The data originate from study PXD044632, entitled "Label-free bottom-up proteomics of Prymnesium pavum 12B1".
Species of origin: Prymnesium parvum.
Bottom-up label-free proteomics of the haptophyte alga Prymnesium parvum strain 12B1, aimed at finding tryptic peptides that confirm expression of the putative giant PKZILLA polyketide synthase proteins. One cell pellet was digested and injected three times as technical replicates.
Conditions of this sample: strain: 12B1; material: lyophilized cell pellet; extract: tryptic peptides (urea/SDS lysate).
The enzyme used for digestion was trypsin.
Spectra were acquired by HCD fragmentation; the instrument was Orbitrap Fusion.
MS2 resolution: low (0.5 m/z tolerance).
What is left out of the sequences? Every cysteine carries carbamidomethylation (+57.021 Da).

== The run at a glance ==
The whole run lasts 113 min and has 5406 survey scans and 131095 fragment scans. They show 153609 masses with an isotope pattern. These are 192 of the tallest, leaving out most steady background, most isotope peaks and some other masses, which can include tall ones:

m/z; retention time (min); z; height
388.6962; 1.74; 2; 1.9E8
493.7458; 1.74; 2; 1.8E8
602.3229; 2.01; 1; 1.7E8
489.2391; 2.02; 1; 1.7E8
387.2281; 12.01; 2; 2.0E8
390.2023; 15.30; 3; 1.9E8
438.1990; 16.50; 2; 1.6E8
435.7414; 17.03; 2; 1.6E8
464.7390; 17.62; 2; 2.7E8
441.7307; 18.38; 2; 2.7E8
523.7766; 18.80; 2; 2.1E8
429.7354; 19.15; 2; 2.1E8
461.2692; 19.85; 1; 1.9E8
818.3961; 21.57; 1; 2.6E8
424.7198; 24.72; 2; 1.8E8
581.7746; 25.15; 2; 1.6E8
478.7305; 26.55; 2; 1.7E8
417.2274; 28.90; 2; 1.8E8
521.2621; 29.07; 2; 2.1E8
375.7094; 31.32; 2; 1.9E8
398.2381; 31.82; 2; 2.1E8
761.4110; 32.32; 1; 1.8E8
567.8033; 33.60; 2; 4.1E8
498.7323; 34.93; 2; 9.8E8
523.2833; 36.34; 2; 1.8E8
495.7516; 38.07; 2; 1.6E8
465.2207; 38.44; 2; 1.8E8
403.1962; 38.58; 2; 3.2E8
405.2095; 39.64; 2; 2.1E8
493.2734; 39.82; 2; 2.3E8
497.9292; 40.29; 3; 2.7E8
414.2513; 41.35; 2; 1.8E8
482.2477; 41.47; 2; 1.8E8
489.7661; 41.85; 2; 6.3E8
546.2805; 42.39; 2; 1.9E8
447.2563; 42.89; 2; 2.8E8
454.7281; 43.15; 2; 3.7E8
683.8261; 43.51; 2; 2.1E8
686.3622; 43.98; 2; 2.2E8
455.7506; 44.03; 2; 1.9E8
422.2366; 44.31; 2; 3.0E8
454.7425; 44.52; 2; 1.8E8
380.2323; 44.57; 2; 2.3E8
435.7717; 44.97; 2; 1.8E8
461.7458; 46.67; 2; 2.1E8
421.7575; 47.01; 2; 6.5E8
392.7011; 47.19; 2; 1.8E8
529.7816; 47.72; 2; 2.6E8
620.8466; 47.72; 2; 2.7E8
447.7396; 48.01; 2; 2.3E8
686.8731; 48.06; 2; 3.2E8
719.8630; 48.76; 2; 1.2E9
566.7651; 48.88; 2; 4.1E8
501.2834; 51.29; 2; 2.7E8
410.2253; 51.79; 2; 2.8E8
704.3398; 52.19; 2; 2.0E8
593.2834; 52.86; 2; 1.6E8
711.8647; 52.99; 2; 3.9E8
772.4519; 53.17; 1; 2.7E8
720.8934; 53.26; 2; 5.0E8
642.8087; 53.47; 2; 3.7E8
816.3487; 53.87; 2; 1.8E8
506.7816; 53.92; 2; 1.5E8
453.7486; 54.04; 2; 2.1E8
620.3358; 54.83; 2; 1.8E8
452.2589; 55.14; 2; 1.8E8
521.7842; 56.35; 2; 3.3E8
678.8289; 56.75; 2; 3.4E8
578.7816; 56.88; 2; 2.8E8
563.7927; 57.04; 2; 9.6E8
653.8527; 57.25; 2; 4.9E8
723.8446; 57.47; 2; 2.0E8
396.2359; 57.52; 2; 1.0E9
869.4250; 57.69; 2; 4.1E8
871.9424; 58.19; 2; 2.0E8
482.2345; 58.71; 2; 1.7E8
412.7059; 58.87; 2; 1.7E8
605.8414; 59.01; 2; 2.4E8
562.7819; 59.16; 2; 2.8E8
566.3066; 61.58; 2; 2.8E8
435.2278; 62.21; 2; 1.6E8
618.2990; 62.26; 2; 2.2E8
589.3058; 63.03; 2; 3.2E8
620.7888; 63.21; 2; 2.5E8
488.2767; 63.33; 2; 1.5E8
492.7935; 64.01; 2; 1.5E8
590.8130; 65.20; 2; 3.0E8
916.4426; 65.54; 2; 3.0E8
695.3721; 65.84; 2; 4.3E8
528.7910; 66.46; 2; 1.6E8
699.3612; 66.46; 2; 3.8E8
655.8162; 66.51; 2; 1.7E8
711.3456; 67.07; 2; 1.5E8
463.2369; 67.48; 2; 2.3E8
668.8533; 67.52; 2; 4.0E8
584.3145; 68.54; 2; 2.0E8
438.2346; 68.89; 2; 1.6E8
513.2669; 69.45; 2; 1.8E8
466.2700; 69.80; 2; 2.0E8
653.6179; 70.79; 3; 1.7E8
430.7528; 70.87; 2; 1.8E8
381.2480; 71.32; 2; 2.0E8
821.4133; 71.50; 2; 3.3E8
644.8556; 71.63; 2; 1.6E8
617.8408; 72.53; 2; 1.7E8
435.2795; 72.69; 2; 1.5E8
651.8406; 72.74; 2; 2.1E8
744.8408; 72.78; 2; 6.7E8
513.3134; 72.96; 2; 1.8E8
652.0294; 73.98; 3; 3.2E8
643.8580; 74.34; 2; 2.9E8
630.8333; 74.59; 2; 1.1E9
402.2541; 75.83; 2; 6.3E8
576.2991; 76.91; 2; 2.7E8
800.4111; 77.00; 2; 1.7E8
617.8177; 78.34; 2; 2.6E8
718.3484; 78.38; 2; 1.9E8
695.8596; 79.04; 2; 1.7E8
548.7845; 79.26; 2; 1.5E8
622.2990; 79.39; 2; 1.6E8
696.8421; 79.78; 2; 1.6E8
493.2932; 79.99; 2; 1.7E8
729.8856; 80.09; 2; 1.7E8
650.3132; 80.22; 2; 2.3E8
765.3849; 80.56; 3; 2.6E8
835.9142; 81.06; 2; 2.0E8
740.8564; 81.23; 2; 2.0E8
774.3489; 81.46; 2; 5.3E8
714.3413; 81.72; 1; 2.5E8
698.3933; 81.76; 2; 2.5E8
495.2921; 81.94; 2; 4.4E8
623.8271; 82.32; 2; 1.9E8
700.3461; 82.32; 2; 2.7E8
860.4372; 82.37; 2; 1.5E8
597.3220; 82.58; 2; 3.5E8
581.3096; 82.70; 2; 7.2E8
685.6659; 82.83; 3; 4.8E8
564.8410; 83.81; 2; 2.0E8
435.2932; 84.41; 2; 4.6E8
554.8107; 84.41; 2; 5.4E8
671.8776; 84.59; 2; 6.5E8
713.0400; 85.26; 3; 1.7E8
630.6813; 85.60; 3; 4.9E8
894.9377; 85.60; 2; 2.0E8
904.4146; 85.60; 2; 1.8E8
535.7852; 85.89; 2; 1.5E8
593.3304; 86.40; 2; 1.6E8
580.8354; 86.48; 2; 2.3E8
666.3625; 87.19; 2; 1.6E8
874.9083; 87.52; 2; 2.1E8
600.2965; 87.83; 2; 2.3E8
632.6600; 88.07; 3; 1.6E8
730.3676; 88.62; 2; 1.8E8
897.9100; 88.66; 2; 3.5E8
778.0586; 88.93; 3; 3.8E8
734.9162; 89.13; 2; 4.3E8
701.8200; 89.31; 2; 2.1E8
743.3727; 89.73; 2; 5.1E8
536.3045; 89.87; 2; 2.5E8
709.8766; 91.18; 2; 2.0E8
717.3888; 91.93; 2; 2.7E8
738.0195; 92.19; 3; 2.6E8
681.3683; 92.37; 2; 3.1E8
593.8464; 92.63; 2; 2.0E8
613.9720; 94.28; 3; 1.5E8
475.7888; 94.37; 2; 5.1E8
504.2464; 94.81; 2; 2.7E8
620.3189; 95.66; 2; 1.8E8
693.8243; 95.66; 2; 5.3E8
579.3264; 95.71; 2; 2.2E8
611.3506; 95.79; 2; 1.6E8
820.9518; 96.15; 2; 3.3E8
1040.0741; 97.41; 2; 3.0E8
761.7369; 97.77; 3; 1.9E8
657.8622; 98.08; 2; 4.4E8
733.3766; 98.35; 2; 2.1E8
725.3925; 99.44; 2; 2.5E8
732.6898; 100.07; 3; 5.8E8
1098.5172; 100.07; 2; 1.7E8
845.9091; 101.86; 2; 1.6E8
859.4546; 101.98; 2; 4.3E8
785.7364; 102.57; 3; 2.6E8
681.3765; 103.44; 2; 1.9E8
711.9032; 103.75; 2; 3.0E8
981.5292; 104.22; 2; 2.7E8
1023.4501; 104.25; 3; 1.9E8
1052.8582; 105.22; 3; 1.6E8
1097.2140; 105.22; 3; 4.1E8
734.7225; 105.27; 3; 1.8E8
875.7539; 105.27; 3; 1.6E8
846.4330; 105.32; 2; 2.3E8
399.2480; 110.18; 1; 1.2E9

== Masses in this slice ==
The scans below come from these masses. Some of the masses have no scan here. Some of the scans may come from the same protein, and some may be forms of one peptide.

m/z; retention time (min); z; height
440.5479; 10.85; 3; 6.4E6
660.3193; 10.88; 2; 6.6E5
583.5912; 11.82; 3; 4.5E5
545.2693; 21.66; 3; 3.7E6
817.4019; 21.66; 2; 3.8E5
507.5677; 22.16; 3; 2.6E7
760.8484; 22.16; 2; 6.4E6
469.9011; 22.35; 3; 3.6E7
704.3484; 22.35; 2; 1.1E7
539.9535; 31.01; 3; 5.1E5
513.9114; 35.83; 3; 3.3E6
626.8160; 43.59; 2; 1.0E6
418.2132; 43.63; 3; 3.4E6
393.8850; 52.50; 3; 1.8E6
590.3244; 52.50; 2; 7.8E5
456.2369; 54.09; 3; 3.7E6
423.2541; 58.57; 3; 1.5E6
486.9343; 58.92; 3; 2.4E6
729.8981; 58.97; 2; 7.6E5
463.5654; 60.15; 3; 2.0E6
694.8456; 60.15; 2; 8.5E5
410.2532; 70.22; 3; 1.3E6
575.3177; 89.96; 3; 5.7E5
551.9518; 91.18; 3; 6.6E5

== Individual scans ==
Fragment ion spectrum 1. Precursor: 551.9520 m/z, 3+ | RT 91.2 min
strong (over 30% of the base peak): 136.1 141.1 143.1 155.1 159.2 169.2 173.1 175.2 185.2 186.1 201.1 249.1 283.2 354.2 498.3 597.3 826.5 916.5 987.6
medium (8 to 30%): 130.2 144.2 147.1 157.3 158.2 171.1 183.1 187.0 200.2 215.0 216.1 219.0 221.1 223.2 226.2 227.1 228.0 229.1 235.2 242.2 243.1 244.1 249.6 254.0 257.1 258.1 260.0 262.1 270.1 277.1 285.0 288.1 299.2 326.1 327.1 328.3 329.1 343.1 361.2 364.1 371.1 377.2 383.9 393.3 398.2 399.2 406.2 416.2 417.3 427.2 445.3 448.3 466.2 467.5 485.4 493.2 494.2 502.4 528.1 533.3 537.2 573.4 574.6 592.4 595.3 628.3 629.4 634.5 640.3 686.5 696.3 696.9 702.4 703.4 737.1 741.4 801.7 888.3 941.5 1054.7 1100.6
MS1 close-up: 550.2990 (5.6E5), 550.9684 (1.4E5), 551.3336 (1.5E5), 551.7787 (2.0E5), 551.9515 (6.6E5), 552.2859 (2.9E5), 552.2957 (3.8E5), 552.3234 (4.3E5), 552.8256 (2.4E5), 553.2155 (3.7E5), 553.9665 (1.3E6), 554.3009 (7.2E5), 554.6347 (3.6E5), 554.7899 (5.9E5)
Candidate sequences:
1. AEPANALAGYVVHWR - 99%
Marked peaks:
136.1,immonium Y
159.2,immonium W
173.1,a2
175.2,y1
183.1,b2-H2O
201.1,b2
361.2,y2
398.2,b9++
466.2,b5-NH3
494.2,y8++
498.3,y3
537.2,b6-NH3
597.3,y4
916.5,y7
987.6,y8
1100.6,y9

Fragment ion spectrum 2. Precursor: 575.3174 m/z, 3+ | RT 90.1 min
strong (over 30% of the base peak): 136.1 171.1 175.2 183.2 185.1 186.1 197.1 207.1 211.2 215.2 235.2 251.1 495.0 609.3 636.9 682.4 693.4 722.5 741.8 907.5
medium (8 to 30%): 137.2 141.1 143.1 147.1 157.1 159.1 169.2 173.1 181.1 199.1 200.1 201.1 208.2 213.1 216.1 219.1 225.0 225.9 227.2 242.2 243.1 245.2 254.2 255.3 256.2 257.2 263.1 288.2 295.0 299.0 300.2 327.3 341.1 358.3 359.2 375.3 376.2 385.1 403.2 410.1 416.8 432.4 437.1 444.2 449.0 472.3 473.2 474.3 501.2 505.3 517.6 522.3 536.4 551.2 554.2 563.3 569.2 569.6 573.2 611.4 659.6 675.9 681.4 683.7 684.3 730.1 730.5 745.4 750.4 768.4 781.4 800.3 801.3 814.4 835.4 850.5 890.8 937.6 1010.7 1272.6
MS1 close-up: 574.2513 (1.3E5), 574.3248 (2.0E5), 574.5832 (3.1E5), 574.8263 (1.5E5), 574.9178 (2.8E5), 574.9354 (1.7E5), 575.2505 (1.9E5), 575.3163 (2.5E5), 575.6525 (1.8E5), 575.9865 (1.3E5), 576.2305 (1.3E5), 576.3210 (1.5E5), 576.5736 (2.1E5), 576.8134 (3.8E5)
Candidate sequences:
1. LGAPLFDTQVAHSVLR - 99%
Marked peaks:
143.1,a2
157.1,y1-H2O
171.1,b2
175.2,y1
242.2,b3
288.2,y2
472.3,b9++
474.3,y4
495.0,y13+++
563.3,y10++
569.6,precursor-H2O+++
611.4,y5
636.9,y11++
682.4,y6
693.4,y12++
741.8,y13++
781.4,y7
1010.7,y9
1272.6,y11

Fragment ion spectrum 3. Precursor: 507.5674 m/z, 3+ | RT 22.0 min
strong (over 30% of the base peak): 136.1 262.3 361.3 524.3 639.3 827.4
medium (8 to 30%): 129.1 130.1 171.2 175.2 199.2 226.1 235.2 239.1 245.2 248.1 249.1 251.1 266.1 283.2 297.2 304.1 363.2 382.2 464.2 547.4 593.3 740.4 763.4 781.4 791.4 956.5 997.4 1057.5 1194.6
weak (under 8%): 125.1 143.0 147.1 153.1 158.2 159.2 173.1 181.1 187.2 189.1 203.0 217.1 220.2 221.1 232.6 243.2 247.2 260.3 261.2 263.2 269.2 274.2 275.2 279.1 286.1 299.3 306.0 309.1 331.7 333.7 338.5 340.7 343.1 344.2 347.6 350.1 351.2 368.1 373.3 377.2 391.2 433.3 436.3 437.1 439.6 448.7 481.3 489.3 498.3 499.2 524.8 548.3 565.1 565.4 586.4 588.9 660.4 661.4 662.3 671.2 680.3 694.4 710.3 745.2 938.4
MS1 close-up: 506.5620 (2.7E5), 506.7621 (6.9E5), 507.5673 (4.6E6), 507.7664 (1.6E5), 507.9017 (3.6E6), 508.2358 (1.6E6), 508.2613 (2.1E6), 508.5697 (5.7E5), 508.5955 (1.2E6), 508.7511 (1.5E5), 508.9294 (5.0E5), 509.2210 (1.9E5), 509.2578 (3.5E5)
Candidate sequences:
1. TPQHTESTDYVSR - 99%
Marked peaks:
136.1,immonium Y
158.2,y1-NH3
171.2,a2
175.2,y1
199.2,b2
245.2,y2-NH3
262.3,y2
283.2,b5++
299.3,a3
309.1,b3-H2O
361.3,y3
382.2,b7-H2O++
391.2,b7++
464.2,b4
524.3,y4
547.4,b5-H2O
565.4,b5
639.3,y5
694.4,b6
710.3,y12++
740.4,y6
763.4,b7-H2O
781.4,b7
827.4,y7
956.5,y8
997.4,b9
1057.5,y9
1194.6,y10

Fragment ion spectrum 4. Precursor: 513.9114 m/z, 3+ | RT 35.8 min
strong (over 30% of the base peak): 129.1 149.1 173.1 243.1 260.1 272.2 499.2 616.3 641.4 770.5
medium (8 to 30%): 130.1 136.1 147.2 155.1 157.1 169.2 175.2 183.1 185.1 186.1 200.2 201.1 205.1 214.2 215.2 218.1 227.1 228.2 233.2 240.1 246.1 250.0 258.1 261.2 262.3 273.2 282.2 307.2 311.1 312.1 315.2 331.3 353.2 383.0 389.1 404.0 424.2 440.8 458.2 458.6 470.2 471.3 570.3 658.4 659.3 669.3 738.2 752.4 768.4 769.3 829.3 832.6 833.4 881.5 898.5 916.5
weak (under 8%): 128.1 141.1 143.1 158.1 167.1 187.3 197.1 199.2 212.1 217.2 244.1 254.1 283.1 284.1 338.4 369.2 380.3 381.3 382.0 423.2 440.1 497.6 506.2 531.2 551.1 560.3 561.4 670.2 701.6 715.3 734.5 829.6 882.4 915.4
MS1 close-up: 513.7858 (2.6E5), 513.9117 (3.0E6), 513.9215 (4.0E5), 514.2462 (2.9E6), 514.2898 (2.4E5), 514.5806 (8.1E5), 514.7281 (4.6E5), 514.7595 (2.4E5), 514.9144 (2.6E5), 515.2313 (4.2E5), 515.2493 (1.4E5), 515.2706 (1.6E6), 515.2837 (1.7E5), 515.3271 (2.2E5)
Candidate sequences:
1. EAAEEEAHAAEGVVK - 98%
Marked peaks:
129.1,y1-H2O
147.2,y1
173.1,a2
183.1,b2-H2O
201.1,b2
246.1,y2
254.1,b3-H2O
272.2,b3
881.5,y9
882.4,y9 isotope

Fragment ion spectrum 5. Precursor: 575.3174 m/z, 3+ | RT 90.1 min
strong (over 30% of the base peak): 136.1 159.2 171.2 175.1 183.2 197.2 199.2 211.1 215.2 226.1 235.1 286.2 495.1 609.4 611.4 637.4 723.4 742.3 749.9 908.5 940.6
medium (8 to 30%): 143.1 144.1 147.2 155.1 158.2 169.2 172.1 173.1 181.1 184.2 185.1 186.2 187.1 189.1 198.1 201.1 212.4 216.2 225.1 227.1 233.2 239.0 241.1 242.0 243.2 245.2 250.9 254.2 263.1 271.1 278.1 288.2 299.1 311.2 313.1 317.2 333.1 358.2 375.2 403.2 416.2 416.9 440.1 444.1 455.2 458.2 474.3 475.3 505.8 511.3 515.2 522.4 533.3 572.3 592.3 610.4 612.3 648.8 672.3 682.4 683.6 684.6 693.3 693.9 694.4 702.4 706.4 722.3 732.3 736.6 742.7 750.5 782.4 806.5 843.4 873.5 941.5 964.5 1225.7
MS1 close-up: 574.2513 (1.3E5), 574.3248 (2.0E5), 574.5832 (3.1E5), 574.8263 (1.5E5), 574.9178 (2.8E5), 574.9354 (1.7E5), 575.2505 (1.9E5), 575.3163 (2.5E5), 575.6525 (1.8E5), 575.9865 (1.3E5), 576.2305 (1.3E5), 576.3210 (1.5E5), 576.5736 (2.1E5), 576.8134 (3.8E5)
Same precursor as scan 2 and at about the same time. The peaks in common include that scan's y1, y2, y4, y5, y6, y12++, y13++ and y13+++.
Candidate sequences:
1. LGAPLFDTQVAHSVLR - 99%
Marked peaks:
143.1,a2
171.2,b2
175.1,y1
288.2,y2
455.2,y8++
474.3,y4
495.1,y13+++
505.8,y9++
611.4,y5
612.3,y5 isotope
682.4,y6
693.3,y12++
742.3,y13++

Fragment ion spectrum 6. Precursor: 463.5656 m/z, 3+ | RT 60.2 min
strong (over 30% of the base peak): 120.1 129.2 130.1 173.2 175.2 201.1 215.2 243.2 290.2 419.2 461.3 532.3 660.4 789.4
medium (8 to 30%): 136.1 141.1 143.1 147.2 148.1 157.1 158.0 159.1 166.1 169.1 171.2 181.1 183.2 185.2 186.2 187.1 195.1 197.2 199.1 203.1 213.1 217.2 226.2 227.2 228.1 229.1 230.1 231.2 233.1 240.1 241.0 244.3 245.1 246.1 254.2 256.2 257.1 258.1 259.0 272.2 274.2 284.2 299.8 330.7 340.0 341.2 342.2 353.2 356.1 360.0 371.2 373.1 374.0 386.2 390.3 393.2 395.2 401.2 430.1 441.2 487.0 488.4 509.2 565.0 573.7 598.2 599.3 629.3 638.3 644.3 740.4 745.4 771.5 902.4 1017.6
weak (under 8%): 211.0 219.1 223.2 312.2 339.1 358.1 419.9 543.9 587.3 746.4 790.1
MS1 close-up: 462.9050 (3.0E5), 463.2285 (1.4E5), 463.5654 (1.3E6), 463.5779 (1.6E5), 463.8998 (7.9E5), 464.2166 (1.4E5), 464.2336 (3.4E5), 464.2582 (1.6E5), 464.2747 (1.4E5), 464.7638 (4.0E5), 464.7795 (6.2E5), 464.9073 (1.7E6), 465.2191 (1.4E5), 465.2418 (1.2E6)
Candidate sequences:
1. LEEDIEKLEDR - 99%
Marked peaks:
157.1,y1-H2O
175.2,y1
215.2,a2
243.2,b2
272.2,y2-H2O
290.2,y2
330.7,y5++
395.2,y6++
401.2,y3-H2O
419.2,y3
509.2,y8++
532.3,y4
573.7,y9++
638.3,y10++
660.4,y5
789.4,y6
1017.6,y8

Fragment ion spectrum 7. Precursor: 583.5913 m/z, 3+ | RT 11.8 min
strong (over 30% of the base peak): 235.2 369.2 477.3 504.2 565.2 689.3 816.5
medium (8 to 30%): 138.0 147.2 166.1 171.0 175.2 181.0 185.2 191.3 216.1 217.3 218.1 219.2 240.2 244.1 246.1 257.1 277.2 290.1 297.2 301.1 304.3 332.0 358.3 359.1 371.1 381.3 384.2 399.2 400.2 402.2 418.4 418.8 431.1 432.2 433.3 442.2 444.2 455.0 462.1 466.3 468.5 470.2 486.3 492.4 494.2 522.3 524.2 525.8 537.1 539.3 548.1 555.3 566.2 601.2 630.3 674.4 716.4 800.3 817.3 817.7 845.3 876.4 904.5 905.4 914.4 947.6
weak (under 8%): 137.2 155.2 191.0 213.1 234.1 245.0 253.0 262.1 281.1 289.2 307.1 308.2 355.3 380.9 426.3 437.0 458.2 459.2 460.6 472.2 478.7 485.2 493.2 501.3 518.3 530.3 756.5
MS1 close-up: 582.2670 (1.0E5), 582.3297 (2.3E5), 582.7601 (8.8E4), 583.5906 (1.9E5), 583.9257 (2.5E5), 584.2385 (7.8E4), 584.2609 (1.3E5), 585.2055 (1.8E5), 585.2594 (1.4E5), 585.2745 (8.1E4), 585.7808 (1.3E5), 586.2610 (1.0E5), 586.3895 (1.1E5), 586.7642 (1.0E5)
Candidate sequences:
1. SKGGEAADESQGQAEER - 99%
Marked peaks:
137.2,b3++
175.2,y1
216.1,b2
301.1,b7++
304.3,y2
433.3,y3
504.2,y4
530.3,b6
689.3,y6
716.4,b8
845.3,b9
904.5,y8

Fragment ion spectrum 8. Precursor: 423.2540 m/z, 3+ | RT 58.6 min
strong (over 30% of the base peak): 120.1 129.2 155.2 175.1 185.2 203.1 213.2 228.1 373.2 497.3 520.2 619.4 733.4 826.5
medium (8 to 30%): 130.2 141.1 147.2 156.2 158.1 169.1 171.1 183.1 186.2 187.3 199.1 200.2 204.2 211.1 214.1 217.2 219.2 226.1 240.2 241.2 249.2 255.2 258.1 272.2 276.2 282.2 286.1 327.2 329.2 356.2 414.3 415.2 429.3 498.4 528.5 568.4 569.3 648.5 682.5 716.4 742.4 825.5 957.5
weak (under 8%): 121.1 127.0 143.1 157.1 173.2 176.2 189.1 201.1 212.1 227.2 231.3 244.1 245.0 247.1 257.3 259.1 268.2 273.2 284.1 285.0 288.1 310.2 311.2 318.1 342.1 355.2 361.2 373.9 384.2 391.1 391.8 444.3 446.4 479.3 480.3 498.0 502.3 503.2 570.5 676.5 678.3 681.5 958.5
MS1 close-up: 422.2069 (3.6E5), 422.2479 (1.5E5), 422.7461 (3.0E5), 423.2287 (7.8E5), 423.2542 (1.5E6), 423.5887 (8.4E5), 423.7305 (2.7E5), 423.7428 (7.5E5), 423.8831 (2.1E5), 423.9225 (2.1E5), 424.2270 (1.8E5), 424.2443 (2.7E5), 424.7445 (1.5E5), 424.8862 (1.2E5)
Candidate sequences:
1. VLVMGSLAPKPR - 99%
Marked peaks:
158.1,y1-NH3
175.1,y1
185.2,a2
213.2,b2
228.1,y6+++
249.2,y4++
255.2,y2-NH3
272.2,y2
480.3,y4-NH3
497.3,y4
528.5,y10++
568.4,y5
569.3,b6-H2O
570.5,b6-H2O isotope
681.5,y6
825.5,y8

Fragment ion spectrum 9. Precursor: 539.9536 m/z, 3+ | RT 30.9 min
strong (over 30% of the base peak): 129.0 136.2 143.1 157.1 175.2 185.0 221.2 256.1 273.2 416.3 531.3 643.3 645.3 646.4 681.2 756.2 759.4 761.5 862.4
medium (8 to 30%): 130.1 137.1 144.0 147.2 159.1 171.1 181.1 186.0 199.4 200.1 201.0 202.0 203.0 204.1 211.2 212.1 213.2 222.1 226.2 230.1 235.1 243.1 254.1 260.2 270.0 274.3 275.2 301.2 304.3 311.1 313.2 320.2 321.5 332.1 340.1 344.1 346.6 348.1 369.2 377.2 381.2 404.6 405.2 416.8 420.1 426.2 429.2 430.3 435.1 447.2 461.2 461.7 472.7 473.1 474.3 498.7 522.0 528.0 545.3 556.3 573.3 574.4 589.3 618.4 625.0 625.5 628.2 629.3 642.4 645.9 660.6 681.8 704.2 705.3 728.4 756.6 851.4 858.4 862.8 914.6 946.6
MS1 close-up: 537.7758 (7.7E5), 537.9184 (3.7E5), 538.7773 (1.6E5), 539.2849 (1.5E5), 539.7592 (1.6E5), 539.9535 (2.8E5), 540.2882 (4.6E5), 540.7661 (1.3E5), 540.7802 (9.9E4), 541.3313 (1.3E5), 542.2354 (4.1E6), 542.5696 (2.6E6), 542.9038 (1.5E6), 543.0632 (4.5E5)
Candidate sequences:
1. NRPTSSLTTEDLKR - 99%
Marked peaks:
136.2,b2++
157.1,y1-H2O
175.2,y1
235.1,b4++
416.3,y3
531.3,y4
556.3,b5
643.3,b6
761.5,y6
862.4,y7

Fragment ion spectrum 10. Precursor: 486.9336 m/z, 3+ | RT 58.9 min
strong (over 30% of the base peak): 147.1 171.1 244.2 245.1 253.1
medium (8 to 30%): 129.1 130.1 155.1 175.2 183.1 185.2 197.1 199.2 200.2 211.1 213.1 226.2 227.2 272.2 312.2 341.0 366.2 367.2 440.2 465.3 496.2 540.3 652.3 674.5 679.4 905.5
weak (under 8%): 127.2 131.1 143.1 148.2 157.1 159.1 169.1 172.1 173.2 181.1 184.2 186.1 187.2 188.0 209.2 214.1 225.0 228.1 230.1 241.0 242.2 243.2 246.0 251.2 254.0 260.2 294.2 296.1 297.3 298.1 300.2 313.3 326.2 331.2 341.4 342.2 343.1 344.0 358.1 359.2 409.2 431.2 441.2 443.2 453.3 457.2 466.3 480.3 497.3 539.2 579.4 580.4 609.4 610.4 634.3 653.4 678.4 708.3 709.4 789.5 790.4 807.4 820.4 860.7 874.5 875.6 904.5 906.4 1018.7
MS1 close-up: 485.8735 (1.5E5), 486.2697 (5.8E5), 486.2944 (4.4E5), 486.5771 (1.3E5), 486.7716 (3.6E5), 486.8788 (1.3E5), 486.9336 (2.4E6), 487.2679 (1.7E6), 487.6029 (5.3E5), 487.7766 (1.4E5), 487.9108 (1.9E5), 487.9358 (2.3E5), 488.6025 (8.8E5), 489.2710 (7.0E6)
Candidate sequences:
1. TPLPDQVVIHDPK - 99%
Marked peaks:
129.1,y1-H2O
147.1,y1
171.1,a2
181.1,b2-H2O
199.2,b2
226.2,y2-H2O
244.2,y2
294.2,b3-H2O
312.2,b3
409.2,b4
496.2,y4
609.4,y5
652.3,b6
653.4,b6 isotope
679.4,y12++
807.4,y7

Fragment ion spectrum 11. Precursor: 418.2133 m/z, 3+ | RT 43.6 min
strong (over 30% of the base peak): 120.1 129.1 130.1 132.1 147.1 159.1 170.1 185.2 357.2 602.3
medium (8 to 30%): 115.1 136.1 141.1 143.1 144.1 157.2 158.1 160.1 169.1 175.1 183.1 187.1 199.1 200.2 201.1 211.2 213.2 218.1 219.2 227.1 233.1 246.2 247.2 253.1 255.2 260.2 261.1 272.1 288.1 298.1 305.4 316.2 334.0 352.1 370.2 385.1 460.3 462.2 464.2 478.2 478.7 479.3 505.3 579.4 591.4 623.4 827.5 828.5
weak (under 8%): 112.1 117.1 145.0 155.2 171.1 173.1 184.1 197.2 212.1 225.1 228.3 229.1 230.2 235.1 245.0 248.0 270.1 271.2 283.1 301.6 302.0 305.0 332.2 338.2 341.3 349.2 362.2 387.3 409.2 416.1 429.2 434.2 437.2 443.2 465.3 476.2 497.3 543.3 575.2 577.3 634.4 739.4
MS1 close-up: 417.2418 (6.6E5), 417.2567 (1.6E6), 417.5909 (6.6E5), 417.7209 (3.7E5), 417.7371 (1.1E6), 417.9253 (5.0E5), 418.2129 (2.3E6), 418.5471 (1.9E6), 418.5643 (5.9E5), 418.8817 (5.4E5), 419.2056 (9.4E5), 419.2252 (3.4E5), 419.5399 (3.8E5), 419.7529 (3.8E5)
Candidate sequences:
1. WLVDHPAESAK - 99%
Marked peaks:
129.1,y1-H2O
147.1,y1
159.1,immonium W
200.2,y2-H2O or b3++
218.1,y2
253.1,y5++
272.1,a2
288.1,y3-NH3
305.0,y3
370.2,y7++
434.2,y4
505.3,y5
602.3,y6
739.4,y7

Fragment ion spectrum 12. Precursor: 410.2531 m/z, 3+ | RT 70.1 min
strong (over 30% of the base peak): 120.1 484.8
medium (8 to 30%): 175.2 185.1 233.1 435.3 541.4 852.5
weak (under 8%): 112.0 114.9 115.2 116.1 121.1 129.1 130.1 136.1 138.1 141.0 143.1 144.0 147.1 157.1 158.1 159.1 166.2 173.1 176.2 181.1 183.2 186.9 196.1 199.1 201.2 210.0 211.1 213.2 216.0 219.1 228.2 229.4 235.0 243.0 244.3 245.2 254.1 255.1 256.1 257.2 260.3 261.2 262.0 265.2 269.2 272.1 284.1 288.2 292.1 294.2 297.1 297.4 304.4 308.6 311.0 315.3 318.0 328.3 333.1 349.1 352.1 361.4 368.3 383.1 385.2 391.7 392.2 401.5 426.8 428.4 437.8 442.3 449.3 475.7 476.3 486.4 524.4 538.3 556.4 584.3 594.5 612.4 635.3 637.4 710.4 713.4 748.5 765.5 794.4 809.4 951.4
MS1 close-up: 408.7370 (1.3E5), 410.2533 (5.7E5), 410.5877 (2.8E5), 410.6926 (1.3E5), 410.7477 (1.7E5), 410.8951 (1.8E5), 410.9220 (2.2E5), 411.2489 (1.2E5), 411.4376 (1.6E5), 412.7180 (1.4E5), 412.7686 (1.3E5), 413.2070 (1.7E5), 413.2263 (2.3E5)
Candidate sequences:
1. FLVSQIRPLR - 99%
Marked peaks:
120.1,immonium F
157.1,y1-H2O
175.2,y1
233.1,a2
261.2,b2
368.3,y3-NH3
385.2,y3
391.7,y6++
435.3,y7++
484.8,y8++
524.4,y4-NH3
541.4,y4
637.4,y5-NH3
765.5,y6-NH3
852.5,y7-NH3

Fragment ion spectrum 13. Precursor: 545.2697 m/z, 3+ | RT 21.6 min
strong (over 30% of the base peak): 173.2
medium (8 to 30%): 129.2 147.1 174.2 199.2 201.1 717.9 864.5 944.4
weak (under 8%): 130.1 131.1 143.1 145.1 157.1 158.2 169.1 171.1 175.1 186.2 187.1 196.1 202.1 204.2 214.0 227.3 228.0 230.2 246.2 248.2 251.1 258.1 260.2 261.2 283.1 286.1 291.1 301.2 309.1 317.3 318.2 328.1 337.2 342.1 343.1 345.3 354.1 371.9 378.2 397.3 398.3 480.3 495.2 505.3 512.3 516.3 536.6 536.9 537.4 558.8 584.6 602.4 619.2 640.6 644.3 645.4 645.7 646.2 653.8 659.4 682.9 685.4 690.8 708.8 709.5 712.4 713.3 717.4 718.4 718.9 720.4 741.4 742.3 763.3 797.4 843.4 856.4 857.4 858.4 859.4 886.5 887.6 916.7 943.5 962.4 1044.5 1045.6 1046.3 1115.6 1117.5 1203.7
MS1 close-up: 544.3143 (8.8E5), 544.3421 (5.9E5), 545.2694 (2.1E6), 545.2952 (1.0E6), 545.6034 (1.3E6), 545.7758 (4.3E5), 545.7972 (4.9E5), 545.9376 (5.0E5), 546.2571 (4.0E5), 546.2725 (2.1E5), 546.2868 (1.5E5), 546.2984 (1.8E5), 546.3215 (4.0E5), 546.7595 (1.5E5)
Candidate sequences:
1. SLGSSSATSDTKDHLK - 99%
Marked peaks:
129.2,y1-H2O
147.1,y1
173.2,a2
199.2,y3++
201.1,b2
230.2,a3
258.1,b3
260.2,y2
397.3,y3
398.3,y3 isotope
512.3,y4
645.4,y12++
717.4,y14++
741.4,y6
742.3,y6 isotope
856.4,y7
943.5,y8
1044.5,y9
1115.6,y10

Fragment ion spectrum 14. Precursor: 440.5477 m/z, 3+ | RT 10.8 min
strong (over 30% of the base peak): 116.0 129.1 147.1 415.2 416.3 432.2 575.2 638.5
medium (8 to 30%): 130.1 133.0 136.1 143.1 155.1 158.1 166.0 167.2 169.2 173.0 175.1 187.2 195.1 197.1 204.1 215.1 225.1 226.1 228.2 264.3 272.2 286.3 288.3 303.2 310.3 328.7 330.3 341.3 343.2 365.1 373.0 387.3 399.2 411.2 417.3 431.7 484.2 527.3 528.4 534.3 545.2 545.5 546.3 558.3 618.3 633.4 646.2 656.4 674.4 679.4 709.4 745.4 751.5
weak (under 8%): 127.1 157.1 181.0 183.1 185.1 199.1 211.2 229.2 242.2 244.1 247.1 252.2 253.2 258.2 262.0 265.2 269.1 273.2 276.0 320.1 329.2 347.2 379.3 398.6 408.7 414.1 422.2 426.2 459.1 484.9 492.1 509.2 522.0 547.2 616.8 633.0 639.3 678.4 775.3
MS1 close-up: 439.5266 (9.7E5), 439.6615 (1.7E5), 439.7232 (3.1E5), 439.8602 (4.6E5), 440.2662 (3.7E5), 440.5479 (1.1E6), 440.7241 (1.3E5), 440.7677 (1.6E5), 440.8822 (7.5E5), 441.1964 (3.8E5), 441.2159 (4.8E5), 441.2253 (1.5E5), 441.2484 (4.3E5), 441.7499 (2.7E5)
Candidate sequences:
1. REECAEELRK - 99%
Marked peaks:
129.1,a1 or y1-H2O
147.1,y1
258.2,a2
269.1,b2-NH3
288.3,b4++
303.2,y2
387.3,a3
415.2,b3
416.3,y3
575.2,b4
646.2,b5
674.4,y5
745.4,y6
775.3,b6

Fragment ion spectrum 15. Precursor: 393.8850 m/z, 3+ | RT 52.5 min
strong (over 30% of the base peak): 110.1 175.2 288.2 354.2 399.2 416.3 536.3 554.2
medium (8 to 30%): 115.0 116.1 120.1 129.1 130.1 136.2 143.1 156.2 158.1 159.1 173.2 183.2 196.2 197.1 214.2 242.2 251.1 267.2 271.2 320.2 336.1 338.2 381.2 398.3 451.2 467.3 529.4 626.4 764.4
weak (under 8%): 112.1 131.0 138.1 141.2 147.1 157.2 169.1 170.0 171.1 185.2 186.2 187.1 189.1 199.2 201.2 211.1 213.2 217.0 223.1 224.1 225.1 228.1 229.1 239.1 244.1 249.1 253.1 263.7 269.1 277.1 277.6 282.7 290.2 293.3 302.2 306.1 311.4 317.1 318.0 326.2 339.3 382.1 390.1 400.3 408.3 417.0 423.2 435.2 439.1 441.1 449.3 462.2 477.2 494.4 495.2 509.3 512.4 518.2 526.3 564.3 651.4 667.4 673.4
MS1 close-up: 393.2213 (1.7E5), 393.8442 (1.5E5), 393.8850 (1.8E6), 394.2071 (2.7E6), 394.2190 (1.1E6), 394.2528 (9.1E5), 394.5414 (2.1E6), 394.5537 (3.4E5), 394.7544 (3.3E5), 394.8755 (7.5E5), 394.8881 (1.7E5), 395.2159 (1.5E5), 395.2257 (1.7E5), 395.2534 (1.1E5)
Candidate sequences:
1. SEHLSPLQLR - 99%
Marked peaks:
110.1,immonium H
158.1,y1-NH3
175.2,y1
217.0,b2
271.2,y2-NH3
288.2,y2
336.1,b3-H2O
354.2,b3
398.3,y3-H2O
399.2,y3-NH3
400.3,y3-NH3 isotope
416.3,y3
449.3,b4-H2O
467.3,b4
529.4,y4
536.3,b5-H2O
554.2,b5
626.4,y5
651.4,b6
764.4,b7

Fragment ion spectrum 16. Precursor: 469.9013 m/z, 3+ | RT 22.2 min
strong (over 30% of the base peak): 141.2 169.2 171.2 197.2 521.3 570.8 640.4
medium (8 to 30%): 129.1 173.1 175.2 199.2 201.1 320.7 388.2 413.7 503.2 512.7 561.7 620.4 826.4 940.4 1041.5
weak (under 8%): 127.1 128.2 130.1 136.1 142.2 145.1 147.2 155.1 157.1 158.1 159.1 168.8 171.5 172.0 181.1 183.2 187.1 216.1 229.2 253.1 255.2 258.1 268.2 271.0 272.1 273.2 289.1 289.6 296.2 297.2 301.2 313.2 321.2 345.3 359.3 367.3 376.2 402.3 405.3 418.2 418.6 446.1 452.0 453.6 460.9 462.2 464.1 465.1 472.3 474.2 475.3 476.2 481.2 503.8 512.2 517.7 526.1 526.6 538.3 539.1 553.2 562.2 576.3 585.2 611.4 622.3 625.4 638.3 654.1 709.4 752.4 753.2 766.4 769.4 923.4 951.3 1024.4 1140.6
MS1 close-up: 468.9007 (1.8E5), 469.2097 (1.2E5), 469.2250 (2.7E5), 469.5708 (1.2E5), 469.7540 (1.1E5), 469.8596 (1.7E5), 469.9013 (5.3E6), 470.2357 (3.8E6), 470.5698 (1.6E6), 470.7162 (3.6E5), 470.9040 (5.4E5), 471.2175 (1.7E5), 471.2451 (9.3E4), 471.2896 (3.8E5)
Candidate sequences:
1. APVVTNGEHDVNR - 99%
Marked peaks:
141.2,a2
157.1,y1-H2O
169.2,b2
175.2,y1
268.2,b3
272.1,y2-NH3
289.1,y2
367.3,b4
388.2,y3
413.7,y7++
503.2,y4
512.7,y9-NH3++ or y9-H2O++
521.3,y9++
561.7,y10-H2O++
570.8,y10++
620.4,y11++
640.4,y5
769.4,y6
826.4,y7
940.4,y8
1041.5,y9
1140.6,y10

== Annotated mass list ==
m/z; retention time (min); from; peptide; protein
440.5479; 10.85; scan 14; REECAEELRK; 60S ribosomal protein L36 (A0AB34ILQ6)
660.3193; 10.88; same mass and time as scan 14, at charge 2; REECAEELRK; 60S ribosomal protein L36 (A0AB34ILQ6)
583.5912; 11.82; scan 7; SKGGEAADESQGQAEER; Bile salt export pump (A0AB34JDX3)
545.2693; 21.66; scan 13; SLGSSSATSDTKDHLK; Cytochrome b561 domain-containing protein (A0AB34K2Y7)
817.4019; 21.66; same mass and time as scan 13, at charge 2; SLGSSSATSDTKDHLK; Cytochrome b561 domain-containing protein (A0AB34K2Y7)
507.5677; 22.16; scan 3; TPQHTESTDYVSR; Uncharacterized protein (A0AB34JU89)
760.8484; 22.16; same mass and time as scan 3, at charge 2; TPQHTESTDYVSR; Uncharacterized protein (A0AB34JU89)
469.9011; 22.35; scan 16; APVVTNGEHDVNR; Uncharacterized protein (A0AB34JU89)
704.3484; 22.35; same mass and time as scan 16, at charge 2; APVVTNGEHDVNR; Uncharacterized protein (A0AB34JU89)
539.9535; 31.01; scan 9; NRPTSSLTTEDLKR; Uncharacterized protein (A0AB34IAV8)
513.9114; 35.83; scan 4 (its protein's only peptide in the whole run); EAAEEEAHAAEGVVK; Uncharacterized protein (A0AB34J9Y9) (rests on one peptide)
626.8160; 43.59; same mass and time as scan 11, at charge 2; WLVDHPAESAK; Uroporphyrinogen decarboxylase (A0AB34JZU2)
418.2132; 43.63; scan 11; WLVDHPAESAK; Uroporphyrinogen decarboxylase (A0AB34JZU2)
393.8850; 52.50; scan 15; SEHLSPLQLR; 3-beta hydroxysteroid dehydrogenase/isomerase domain-containing protein (A0AB34IUT4)
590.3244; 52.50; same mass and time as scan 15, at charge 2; SEHLSPLQLR; 3-beta hydroxysteroid dehydrogenase/isomerase domain-containing protein (A0AB34IUT4)
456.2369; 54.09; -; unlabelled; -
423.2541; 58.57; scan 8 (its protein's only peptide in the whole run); VLVMGSLAPKPR; MPBQ/MBSQ family SAM-binding methyltransferase profile domain-containing protein (A0AB34IQ18) (rests on one peptide)
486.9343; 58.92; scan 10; TPLPDQVVIHDPK; 40S ribosomal protein S3 (A0AB34K8H5)
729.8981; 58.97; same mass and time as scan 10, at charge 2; TPLPDQVVIHDPK; 40S ribosomal protein S3 (A0AB34K8H5)
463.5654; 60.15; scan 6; LEEDIEKLEDR; peptidylprolyl isomerase (A0AB34K159)
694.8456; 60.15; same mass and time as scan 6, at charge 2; LEEDIEKLEDR; peptidylprolyl isomerase (A0AB34K159)
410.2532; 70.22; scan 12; FLVSQIRPLR; Brix domain-containing protein (A0AB34JWQ9)
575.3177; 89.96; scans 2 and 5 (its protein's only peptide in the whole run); LGAPLFDTQVAHSVLR; RNA helicase (A0AB34KAW3) (rests on one peptide)
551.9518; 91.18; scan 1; AEPANALAGYVVHWR; Cytochrome b561 domain-containing protein (A0AB34K2Y7)

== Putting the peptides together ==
- Scans 1 and 13: 2 peptides of Cytochrome b561 domain-containing protein (AB1Y20_010067, A0AB34K2Y7). These scans cover residues 202-216 and 930-945 of its 950 residues.
- Scans 3 and 16: 2 peptides of Uncharacterized protein (AB1Y20_020110, A0AB34JU89). These scans cover residues 73-85 and 173-185 of its 652 residues.